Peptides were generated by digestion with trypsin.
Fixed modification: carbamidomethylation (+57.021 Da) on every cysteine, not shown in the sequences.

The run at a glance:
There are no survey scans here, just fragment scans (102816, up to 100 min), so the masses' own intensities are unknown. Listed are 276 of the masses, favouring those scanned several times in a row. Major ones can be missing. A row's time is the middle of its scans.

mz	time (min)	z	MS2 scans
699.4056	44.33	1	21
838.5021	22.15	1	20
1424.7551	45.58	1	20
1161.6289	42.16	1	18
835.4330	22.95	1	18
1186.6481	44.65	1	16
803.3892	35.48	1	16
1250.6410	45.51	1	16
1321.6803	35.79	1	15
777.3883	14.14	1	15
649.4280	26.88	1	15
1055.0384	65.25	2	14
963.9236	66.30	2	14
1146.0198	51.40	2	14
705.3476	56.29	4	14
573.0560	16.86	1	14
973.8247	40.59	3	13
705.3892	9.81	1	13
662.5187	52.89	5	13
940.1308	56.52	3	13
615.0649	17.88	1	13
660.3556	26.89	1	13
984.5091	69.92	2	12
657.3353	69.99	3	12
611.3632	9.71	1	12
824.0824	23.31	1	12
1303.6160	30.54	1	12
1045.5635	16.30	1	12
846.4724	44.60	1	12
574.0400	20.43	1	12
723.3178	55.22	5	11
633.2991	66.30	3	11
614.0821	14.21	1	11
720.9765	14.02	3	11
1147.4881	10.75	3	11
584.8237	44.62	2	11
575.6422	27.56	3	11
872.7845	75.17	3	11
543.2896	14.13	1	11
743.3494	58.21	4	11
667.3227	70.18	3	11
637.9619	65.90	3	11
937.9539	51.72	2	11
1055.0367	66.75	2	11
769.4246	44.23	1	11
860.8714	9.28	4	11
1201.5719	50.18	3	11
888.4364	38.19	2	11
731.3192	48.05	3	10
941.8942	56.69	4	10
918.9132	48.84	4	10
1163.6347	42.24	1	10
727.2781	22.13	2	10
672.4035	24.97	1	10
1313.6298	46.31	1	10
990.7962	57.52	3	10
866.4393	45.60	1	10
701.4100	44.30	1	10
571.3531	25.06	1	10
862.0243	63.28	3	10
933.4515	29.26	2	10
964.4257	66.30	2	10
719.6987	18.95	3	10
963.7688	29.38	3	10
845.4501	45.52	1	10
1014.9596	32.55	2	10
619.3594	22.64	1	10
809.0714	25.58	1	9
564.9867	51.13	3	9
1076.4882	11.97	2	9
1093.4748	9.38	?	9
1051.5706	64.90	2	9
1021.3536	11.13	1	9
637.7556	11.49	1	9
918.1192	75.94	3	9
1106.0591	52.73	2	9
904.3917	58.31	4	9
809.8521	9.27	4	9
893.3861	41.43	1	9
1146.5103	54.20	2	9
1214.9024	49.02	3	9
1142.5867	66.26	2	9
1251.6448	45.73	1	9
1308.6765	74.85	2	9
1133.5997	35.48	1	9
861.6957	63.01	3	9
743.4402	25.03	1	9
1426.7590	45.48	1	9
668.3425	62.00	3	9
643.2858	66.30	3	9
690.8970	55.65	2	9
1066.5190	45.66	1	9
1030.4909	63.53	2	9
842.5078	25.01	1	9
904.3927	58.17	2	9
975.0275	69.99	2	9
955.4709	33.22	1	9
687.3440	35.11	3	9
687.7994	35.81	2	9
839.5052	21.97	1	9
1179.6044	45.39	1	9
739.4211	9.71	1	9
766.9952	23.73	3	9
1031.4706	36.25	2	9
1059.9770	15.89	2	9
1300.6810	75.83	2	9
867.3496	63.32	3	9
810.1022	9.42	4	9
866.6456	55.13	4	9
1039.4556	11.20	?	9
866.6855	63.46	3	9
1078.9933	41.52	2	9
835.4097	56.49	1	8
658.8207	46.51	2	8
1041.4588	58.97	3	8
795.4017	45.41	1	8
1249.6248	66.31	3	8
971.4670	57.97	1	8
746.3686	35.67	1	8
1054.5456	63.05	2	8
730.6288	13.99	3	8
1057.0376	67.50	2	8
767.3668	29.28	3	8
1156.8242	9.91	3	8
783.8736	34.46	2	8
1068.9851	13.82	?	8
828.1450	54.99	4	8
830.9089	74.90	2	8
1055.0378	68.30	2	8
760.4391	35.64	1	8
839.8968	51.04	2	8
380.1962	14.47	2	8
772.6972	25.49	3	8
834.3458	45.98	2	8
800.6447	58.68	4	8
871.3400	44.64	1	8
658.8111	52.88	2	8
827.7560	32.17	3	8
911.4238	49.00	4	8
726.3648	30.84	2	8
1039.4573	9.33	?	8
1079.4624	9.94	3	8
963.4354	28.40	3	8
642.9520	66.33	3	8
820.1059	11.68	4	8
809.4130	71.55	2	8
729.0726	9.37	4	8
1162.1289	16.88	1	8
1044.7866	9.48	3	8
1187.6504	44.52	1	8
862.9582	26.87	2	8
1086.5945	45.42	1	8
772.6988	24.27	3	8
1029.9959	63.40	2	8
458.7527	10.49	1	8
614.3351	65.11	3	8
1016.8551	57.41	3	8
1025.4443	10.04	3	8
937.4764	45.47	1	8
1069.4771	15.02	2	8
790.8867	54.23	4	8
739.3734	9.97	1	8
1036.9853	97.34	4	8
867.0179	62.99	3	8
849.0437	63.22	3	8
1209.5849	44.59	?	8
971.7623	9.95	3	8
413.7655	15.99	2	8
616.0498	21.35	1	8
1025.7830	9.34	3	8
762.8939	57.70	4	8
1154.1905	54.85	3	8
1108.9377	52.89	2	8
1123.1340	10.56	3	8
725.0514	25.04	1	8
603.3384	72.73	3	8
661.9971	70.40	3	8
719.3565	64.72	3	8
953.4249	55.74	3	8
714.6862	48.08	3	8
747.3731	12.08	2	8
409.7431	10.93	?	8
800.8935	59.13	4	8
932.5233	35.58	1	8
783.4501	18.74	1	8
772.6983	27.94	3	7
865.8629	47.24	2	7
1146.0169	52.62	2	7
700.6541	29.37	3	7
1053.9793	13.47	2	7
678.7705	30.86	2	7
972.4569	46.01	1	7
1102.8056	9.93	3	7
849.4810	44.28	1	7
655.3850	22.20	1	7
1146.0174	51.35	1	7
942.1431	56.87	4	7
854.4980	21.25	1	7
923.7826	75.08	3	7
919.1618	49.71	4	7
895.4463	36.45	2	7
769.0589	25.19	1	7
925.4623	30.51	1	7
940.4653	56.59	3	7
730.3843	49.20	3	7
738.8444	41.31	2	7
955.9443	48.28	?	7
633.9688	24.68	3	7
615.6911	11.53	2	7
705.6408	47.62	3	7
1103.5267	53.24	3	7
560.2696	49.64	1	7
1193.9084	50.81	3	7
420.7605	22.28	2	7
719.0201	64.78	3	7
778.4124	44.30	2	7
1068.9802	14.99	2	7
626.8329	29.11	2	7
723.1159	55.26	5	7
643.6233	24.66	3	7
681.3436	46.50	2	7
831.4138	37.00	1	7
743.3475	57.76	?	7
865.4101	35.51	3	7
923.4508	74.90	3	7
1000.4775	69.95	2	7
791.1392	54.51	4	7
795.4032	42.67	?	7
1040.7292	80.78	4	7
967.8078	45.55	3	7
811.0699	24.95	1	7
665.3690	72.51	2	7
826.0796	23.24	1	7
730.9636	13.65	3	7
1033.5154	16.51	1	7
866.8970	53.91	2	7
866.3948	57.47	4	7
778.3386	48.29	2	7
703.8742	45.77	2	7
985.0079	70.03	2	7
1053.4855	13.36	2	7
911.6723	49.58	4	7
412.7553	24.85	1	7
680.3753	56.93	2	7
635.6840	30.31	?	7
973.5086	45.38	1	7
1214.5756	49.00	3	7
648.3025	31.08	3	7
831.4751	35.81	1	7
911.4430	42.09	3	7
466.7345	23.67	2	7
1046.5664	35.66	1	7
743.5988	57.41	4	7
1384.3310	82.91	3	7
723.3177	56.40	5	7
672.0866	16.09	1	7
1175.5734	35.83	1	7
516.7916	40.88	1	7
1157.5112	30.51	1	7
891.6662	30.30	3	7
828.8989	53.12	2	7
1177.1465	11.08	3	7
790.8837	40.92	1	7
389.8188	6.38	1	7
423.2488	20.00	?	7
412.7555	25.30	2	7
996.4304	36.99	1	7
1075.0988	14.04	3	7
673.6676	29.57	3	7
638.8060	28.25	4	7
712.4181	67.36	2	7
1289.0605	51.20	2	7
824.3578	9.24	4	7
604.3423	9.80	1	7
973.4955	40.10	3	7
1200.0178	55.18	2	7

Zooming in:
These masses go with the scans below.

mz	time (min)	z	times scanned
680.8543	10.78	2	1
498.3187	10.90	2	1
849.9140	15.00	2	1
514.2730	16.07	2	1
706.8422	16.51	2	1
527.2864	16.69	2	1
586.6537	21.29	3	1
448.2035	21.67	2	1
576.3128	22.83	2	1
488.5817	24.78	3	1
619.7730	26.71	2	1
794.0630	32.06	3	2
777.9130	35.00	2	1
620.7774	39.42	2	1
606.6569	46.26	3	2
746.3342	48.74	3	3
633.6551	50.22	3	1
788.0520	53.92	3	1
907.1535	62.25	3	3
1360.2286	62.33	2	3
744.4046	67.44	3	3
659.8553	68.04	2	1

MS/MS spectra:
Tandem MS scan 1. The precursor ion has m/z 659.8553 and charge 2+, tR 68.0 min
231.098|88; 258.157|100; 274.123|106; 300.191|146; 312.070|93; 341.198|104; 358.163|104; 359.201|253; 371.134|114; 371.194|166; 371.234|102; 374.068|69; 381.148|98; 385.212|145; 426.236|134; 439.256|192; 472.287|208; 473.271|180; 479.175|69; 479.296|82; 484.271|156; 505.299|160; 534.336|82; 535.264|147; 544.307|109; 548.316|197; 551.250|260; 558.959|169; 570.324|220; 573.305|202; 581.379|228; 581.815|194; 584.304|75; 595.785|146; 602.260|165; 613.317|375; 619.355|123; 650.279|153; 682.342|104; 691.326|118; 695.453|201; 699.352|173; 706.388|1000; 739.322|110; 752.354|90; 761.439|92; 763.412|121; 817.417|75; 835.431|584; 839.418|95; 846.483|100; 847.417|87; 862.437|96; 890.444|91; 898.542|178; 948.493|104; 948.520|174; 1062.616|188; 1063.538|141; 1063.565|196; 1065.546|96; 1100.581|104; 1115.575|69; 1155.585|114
Match: GVVDLESFLPSR, 0.99
Peaks accounted for:
mz,ion
359.20,y3
472.29,y4
619.36,y5
706.39,y6
835.43,y7
948.52,y8
1063.54,y9
581.82,y10++
371.19,b4
484.27,b5
613.32,b6
847.42,b8
341.20,y3-H2O
817.42,y7-H2O
682.34,b7-H2O
358.16,int DLE

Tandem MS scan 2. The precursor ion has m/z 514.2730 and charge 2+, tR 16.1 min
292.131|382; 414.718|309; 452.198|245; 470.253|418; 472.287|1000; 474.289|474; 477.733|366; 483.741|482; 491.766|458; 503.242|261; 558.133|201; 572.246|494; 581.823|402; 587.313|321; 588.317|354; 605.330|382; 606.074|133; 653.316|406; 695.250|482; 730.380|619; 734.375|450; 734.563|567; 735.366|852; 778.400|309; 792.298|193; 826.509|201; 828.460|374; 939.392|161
Match: VGHFDPVTR, 0.80; none of these, 0.20
Peaks accounted for:
mz,ion
472.29,y4
587.31,y5
734.38,y6
653.32,b6

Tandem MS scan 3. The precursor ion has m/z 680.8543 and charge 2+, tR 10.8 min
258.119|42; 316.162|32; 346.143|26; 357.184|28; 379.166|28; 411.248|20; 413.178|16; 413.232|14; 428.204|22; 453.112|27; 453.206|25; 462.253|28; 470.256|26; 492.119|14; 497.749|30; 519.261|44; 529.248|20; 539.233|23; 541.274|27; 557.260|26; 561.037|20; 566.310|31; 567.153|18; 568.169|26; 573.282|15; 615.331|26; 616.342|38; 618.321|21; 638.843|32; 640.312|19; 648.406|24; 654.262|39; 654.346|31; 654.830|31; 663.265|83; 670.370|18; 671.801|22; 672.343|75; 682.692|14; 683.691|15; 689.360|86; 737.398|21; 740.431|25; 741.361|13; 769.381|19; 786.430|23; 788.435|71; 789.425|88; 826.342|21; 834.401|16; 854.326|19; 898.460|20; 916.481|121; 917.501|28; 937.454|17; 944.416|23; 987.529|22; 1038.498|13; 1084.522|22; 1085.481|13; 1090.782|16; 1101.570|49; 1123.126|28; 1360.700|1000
Match: MKNAQVAVEQSR, 0.99
Peaks accounted for:
mz,ion
519.26,y4
618.32,y5
689.36,y6
788.44,y7
916.48,y8
987.53,y9
1101.57,y10
615.33,y11++
573.28,b5
672.34,b6
898.46,y8-H2O
1084.52,y10-NH3
428.20,b4-NH3
654.35,b6-H2O
541.27,b10-H2O++
1360.70,precursor

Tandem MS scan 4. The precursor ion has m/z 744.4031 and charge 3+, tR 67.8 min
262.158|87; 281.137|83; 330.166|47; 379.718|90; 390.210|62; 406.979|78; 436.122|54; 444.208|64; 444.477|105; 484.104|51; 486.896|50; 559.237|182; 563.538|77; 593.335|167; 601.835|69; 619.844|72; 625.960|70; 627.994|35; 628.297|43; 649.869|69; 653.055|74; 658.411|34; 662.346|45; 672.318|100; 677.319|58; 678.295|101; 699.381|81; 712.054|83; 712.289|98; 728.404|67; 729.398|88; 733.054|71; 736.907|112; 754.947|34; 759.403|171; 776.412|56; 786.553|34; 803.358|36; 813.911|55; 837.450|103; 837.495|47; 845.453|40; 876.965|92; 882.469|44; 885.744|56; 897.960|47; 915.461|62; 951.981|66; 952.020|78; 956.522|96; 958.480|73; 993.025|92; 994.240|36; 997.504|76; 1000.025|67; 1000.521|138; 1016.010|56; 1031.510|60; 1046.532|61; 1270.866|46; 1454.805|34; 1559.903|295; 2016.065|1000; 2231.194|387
Match: none found

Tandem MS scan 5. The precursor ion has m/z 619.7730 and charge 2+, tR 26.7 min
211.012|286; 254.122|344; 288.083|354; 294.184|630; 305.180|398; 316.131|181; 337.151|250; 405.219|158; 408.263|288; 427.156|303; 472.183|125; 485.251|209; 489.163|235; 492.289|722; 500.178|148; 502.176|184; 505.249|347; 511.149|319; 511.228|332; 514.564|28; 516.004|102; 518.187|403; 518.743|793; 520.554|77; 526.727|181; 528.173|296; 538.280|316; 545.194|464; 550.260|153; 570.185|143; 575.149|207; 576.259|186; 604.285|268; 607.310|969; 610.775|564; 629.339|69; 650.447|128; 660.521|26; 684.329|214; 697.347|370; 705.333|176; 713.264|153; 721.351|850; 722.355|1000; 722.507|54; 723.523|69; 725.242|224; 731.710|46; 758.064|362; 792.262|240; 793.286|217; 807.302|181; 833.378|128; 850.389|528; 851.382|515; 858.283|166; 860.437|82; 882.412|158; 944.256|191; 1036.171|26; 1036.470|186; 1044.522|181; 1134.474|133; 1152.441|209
Match: SDWENDPTFK, 0.99
Peaks accounted for:
mz,ion
294.18,y2
492.29,y4
607.31,y5
721.35,y6
850.39,y7
1036.47,y8
518.74,y8++
576.26,y9++
518.19,b4
833.38,y7-NH3
1134.47,y9-NH3
500.18,b4-H2O
610.78,precursor-H2O++

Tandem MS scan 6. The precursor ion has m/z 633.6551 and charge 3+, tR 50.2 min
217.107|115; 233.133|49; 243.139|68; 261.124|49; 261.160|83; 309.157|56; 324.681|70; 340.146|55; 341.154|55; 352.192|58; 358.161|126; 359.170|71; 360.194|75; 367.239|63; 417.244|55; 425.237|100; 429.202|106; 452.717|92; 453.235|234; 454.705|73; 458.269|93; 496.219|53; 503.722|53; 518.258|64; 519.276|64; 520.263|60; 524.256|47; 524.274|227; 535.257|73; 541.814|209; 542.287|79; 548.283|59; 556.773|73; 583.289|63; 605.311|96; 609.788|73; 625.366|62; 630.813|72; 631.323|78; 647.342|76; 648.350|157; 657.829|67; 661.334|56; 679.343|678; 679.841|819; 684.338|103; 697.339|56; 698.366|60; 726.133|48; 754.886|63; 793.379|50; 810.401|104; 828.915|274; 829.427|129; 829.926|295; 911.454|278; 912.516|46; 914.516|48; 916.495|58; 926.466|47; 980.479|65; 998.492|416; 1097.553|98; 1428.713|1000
Match: ELDLAPYVSTYGADRTK, 0.99
Peaks accounted for:
mz,ion
647.34,y6
810.40,y7
911.45,y8
998.49,y9
1097.55,y10
630.81,y11++
679.34,y12++
1428.71,y13
828.92,y15++
358.16,b3
542.29,b5
793.38,y7-NH3
980.48,y9-H2O
340.15,b3-H2O
453.24,b4-H2O
524.27,b5-H2O
261.12,int PY
360.19,int PYV
679.84,y12++ 13C

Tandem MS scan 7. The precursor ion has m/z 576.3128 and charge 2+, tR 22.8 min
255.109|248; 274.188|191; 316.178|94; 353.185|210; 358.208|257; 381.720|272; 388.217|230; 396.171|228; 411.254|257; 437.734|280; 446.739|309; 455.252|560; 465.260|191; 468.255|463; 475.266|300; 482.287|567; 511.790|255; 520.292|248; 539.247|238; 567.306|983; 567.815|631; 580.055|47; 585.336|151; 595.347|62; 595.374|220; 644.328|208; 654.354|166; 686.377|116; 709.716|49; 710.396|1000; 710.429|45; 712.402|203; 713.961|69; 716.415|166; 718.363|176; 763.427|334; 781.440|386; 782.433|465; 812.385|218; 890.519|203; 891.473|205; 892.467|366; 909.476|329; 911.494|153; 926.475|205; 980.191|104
Match: ELQADLAHVR, 0.99
Peaks accounted for:
mz,ion
274.19,y2
411.25,y3
482.29,y4
595.37,y5
710.40,y6
781.44,y7
909.48,y8
455.25,y8++
511.79,y9++
465.26,y4-NH3
763.43,y7-H2O
891.47,y8-H2O
892.47,y8-NH3
446.74,y8-NH3++
353.19,b3-H2O
539.25,b5-H2O
567.31,precursor-H2O++

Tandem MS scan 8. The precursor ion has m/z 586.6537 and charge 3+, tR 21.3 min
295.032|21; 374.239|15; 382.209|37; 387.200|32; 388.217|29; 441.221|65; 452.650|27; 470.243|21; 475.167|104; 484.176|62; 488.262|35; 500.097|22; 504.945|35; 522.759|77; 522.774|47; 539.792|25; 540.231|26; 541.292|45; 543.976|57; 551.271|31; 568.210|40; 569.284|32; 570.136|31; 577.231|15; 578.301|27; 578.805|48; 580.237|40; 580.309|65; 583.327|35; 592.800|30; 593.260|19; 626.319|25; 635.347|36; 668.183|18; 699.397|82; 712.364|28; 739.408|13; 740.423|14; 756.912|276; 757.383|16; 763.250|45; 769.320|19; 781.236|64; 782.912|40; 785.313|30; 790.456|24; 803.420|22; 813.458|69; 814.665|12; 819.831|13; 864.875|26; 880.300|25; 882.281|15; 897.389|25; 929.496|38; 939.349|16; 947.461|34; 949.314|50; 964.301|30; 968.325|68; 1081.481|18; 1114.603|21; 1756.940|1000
Match: MLDKLNERPDLKER at M+1, 0.90
Peaks accounted for:
mz,ion
578.81,y9++
635.35,y10++
699.40,y11++
756.91,y12++
504.95,y12+++
813.46,y13++
488.26,b4
739.41,y6-H2O
470.24,b4-H2O
583.33,b5-H2O
782.91,b13-H2O++
580.31,precursor-H2O+++
1756.94,precursor

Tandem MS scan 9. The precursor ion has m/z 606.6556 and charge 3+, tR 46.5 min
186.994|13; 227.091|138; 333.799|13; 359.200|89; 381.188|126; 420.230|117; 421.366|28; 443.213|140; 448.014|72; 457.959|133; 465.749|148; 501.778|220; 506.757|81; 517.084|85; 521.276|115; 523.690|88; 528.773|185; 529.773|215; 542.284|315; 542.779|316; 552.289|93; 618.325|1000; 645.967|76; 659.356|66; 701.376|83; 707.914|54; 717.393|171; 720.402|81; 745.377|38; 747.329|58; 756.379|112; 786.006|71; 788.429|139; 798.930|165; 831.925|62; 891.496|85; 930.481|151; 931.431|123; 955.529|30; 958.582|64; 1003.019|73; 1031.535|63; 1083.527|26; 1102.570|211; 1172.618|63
Match: VKVCVDEVTAVPTLCK, 0.90
Peaks accounted for:
mz,ion
420.23,y3
521.28,y4
618.33,y5
717.39,y6
359.20,y6++
788.43,y7
506.76,b9-H2O++
443.21,int VDEV

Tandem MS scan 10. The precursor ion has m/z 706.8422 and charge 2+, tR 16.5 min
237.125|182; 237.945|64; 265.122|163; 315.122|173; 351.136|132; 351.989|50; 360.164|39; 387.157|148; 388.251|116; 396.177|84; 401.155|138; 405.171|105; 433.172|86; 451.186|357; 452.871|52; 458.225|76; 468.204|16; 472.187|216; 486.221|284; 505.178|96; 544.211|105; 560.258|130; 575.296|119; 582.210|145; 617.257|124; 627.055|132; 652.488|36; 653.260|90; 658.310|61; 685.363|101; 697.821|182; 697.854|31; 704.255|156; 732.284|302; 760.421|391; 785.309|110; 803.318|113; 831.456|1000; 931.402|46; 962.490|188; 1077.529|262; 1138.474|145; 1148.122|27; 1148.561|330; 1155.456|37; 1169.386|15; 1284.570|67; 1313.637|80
Match: TYADMAGEEVAKK, 0.99
Peaks accounted for:
mz,ion
760.42,y7
831.46,y8
962.49,y9
1077.53,y10
1148.56,y11
265.12,b2
451.19,b4
653.26,b6
1138.47,b11
433.17,b4-H2O
237.13,a2

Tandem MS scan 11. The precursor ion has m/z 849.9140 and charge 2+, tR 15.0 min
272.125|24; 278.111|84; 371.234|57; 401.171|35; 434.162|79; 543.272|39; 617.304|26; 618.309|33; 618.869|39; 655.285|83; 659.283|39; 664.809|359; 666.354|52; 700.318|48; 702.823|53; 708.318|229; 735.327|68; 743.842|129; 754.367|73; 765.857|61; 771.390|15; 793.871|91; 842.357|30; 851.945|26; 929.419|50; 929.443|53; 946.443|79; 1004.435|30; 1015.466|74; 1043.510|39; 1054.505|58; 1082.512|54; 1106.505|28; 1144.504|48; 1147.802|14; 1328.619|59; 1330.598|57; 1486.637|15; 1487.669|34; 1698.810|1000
Match: IVASPSESSSHWQQR, 0.99
Peaks accounted for:
mz,ion
617.30,y4
754.37,y5
1015.47,y8
1144.50,y9
1328.62,y11
664.81,y11++
708.32,y12++
743.84,y13++
371.23,b4
771.39,b8
1082.51,b11
735.33,y13-NH3++
666.35,b7-H2O
1698.81,precursor
272.13,int SPS

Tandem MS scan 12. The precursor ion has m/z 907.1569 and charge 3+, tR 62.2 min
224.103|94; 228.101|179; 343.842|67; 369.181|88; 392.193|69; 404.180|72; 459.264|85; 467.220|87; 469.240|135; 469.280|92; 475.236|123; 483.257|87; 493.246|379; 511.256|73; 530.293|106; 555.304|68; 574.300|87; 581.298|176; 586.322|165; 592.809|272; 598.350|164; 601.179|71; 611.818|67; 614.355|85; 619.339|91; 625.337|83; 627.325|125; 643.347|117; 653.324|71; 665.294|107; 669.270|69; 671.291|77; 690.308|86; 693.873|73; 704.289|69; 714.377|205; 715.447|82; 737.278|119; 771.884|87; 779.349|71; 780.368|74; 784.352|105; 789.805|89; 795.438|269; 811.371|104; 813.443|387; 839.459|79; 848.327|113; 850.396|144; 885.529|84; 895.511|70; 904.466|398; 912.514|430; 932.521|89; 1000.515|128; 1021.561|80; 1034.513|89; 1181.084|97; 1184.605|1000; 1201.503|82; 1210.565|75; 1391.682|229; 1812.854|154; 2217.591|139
Match: SGSIVAAGAVVPPNTTIPSGQVWAGSPAK, 0.90
Peaks accounted for:
mz,ion
459.26,y5
530.29,y6
1000.52,y10
1184.61,y12
592.81,y12++
904.47,y18++
586.32,b7
643.35,b8
714.38,b9
813.44,b10
912.51,b11
625.34,b8-H2O
795.44,b10-H2O
469.24,int PSGQV

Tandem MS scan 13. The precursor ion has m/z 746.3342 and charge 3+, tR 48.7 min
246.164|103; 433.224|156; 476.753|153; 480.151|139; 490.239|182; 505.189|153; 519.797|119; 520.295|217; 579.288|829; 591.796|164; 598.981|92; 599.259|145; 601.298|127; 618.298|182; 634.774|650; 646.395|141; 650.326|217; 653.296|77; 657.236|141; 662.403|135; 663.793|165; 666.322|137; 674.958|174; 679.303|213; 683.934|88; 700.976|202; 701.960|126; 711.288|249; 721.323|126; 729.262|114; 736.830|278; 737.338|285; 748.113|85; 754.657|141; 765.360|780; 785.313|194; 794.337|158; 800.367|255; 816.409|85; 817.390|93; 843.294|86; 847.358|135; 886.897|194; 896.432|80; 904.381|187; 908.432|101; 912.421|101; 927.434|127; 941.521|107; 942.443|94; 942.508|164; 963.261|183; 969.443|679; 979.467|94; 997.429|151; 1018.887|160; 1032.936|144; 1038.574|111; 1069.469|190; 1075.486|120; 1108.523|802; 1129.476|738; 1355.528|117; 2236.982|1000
Match: VDLDKSSAYECGFDAFGEAR, 0.90
Peaks accounted for:
mz,ion
579.29,y5
650.33,y6
765.36,y7
912.42,y8
969.44,y9
1129.48,y10
711.29,y12++
1069.47,y19++
816.41,b8
979.47,b9
490.24,b9++
1108.52,b10
634.77,b11++
736.83,b13++
794.34,b14++
2236.98,precursor
737.34,b13++ 13C

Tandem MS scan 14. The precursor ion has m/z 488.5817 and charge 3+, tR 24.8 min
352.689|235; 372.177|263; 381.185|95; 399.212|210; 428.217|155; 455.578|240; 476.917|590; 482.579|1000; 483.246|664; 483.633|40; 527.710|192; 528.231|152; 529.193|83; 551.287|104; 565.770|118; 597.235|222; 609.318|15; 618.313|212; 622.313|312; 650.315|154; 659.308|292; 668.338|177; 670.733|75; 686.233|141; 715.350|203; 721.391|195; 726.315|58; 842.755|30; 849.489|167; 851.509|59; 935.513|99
Match: QSFHDKVNDVFK, 0.99
Peaks accounted for:
mz,ion
622.31,y5
721.39,y6
849.49,y7
551.29,y9++
668.34,y11++
372.18,b6++
659.31,b11++
352.69,y6-NH3++
597.24,b5-H2O
726.32,b6-NH3
650.32,b11-H2O++
482.58,precursor-H2O+++
381.19,int HDK
428.22,int VNDV

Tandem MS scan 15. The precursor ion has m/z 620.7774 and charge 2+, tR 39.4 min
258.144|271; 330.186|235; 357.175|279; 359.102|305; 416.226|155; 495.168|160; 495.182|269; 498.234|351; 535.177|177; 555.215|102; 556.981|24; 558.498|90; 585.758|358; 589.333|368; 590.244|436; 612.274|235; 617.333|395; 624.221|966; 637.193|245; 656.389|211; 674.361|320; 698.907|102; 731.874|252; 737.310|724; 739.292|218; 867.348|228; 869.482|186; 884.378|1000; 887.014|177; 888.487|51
Match: ADGLFLECCR, 0.90
Peaks accounted for:
mz,ion
495.18,y3
624.22,y4
737.31,y5
884.38,y6
357.18,b4
617.33,b6
867.35,y6-NH3
589.33,a6

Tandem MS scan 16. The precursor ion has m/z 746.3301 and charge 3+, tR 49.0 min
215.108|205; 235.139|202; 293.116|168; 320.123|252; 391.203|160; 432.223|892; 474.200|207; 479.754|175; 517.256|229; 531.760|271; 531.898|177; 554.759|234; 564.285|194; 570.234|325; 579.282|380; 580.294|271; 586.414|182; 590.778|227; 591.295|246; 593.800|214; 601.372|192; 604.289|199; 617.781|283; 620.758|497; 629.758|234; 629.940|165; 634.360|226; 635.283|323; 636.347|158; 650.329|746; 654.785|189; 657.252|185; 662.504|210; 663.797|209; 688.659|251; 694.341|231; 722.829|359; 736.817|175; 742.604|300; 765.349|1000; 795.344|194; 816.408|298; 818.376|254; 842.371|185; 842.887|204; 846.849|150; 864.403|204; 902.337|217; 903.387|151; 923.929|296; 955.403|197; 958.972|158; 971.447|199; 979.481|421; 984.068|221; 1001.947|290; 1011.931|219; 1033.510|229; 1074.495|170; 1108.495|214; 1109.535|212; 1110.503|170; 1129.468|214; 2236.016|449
Same precursor as scan 13 and at about the same time. The peaks in common include that scan's b8, b9, b13++, y5, y6, y7 and y10.
Match: VDLDKSSAYECGFDAFGEAR, 0.90
Peaks accounted for:
mz,ion
432.22,y4
579.28,y5
650.33,y6
765.35,y7
1129.47,y10
629.76,y11++
955.40,y17++
1011.93,y18++
816.41,b8
979.48,b9
1108.50,b10
554.76,b10++
736.82,b13++
903.39,b16++
620.76,y11-H2O++
654.79,b12-NH3++
320.12,int GFD

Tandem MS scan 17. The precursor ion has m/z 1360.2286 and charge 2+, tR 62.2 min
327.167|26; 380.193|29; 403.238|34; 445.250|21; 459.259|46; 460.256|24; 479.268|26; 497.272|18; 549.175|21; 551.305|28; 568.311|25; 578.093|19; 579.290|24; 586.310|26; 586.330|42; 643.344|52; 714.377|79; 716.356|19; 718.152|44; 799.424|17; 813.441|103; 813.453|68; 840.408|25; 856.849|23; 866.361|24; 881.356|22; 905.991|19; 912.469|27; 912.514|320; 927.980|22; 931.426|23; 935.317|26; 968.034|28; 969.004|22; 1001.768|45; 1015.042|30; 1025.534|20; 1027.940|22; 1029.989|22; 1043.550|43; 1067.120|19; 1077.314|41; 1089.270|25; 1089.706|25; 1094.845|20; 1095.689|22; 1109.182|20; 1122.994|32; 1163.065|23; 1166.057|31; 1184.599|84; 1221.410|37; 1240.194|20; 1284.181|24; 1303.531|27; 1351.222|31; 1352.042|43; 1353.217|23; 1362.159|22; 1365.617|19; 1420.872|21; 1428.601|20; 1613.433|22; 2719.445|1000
Same neutral mass as scan 12, at another charge and at about the same time. Shared peaks include that scan's b7, b8, b9, b10, b11, y5 and y12.
Match: SGSIVAAGAVVPPNTTIPSGQVWAGSPAK, 0.90
Peaks accounted for:
mz,ion
459.26,y5
1184.60,y12
586.31,b7
643.34,b8
714.38,b9
813.44,b10
912.51,b11
327.17,b4-H2O
497.27,b6-H2O
568.31,b7-H2O
1351.22,precursor-H2O++
2719.45,precursor

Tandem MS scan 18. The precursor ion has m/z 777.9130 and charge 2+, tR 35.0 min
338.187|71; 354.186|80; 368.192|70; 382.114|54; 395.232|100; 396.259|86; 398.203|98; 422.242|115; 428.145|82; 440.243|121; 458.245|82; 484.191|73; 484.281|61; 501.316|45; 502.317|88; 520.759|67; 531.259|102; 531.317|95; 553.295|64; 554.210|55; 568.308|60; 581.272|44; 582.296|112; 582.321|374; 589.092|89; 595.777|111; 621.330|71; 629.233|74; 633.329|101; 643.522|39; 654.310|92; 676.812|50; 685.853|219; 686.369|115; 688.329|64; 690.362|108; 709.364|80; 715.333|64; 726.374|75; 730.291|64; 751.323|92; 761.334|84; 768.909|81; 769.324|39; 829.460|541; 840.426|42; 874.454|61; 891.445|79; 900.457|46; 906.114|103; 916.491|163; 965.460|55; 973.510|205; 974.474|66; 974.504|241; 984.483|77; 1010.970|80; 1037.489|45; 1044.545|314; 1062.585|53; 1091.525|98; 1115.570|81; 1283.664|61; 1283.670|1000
Match: ALSPAAAGSGGVDAALAR, 0.99
Peaks accounted for:
mz,ion
501.32,y5
829.46,y9
916.49,y10
973.51,y11
1044.55,y12
1115.57,y13
1283.67,y15
685.85,y16++
440.24,b5
582.32,b7
726.37,b9
840.43,b11
484.28,y5-NH3
633.33,y15-H2O++
422.24,b5-H2O
621.33,b8-H2O
768.91,precursor-H2O++
368.19,int PAAAG

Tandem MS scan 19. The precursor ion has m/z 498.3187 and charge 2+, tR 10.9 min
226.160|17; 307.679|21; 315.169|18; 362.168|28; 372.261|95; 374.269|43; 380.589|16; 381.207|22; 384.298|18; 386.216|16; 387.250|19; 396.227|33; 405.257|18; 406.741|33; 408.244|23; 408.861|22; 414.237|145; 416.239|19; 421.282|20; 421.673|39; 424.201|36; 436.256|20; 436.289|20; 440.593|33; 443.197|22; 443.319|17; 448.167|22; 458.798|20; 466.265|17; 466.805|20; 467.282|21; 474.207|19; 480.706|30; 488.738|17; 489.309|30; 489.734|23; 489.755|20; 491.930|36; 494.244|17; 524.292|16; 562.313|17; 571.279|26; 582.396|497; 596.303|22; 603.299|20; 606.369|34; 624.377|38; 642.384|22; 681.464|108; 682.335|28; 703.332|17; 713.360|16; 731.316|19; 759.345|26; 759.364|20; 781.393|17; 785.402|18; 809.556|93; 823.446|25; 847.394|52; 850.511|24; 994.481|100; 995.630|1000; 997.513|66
Match: GEKVPLPKK, 0.95
Peaks accounted for:
mz,ion
372.26,y3
582.40,y5
681.46,y6
809.56,y7
315.17,b3
414.24,b4
624.38,b6
396.23,b4-H2O
606.37,b6-H2O
489.31,precursor-H2O++
995.63,precursor
436.29,int PLPK

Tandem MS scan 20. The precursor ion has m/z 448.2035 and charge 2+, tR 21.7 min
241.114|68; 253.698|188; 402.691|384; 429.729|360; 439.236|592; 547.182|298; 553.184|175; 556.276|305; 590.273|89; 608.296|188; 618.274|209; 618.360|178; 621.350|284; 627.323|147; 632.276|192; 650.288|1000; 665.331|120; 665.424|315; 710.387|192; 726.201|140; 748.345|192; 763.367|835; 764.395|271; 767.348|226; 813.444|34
Match: none found

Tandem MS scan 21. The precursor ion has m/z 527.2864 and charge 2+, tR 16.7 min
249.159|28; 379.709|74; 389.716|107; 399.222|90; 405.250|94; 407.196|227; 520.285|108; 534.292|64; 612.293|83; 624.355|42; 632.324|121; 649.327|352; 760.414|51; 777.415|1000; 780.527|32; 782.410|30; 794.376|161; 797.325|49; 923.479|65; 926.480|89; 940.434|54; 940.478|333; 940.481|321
Match: LYKEIMEK, 0.99
Peaks accounted for:
mz,ion
407.20,y3
520.29,y4
649.33,y5
777.42,y6
940.48,y7
405.25,b3
534.29,b4
389.72,b6++
760.41,b6-H2O
249.16,a2

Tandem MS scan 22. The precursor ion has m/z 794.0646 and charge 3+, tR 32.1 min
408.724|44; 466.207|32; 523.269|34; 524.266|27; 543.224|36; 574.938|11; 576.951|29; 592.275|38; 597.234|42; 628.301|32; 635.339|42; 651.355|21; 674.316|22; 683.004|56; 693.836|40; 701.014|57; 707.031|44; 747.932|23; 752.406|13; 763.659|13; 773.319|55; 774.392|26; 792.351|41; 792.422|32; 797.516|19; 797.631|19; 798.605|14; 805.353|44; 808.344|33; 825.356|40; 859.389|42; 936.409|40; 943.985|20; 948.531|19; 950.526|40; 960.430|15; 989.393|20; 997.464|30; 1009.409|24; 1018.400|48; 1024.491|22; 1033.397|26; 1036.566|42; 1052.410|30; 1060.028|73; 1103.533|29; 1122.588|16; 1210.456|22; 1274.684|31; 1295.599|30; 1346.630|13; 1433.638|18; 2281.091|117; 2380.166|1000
Match: VYACEVTHQGLSSPVTKSFNR, 0.90
Peaks accounted for:
mz,ion
523.27,y4
651.36,y5
752.41,y6
948.53,y8
1122.59,y10
943.99,y17++
683.00,y18+++
2281.09,y20
960.43,b8
1103.53,b20++
1274.68,y12-H2O
805.35,b7-H2O
2380.17,precursor

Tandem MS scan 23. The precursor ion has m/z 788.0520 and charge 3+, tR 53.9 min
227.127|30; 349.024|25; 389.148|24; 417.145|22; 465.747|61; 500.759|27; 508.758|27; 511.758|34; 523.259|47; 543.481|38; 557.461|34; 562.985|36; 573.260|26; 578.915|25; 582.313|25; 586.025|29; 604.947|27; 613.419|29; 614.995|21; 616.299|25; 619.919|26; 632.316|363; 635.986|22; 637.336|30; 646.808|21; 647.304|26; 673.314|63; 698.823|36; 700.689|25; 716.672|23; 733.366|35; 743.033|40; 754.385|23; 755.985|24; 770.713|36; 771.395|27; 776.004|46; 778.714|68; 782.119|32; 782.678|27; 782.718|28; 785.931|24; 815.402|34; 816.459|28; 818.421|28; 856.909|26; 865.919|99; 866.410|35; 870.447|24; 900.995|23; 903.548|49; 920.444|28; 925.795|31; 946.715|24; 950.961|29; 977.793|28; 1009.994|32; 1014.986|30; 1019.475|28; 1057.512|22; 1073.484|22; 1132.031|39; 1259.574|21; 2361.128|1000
Match: VYACEVTHQGLSSPVT[Dehydrated]KSFNR, 0.25; none of these, 0.75
Peaks accounted for:
mz,ion
523.26,y4
465.75,y8++
870.45,y16++
1014.99,y18++
1132.03,y20++
573.26,b10++
673.31,b12++
920.44,b17++
500.76,y9-NH3++

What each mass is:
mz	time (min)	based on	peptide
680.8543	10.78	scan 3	MKNAQVAVEQSR
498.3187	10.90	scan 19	GEKVPLPKK
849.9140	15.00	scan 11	IVASPSESSSHWQQR
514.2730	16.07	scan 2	VGHFDPVTR (uncertain)
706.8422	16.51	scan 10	TYADMAGEEVAKK
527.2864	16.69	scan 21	LYKEIMEK
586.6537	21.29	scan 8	MLDKLNERPDLKER at M+1
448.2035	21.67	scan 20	not assigned
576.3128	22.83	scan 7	ELQADLAHVR
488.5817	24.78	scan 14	QSFHDKVNDVFK
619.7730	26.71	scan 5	SDWENDPTFK
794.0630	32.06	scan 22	VYACEVTHQGLSSPVTKSFNR
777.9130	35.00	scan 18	ALSPAAAGSGGVDAALAR
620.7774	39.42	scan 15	ADGLFLECCR
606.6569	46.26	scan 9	VKVCVDEVTAVPTLCK
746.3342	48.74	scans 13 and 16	VDLDKSSAYECGFDAFGEAR
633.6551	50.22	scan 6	ELDLAPYVSTYGADRTK
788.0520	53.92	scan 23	VYACEVTHQGLSSPVT[Dehydrated]KSFNR (only a guess)
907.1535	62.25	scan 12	SGSIVAAGAVVPPNTTIPSGQVWAGSPAK
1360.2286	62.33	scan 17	SGSIVAAGAVVPPNTTIPSGQVWAGSPAK
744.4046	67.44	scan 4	not assigned
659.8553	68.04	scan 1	GVVDLESFLPSR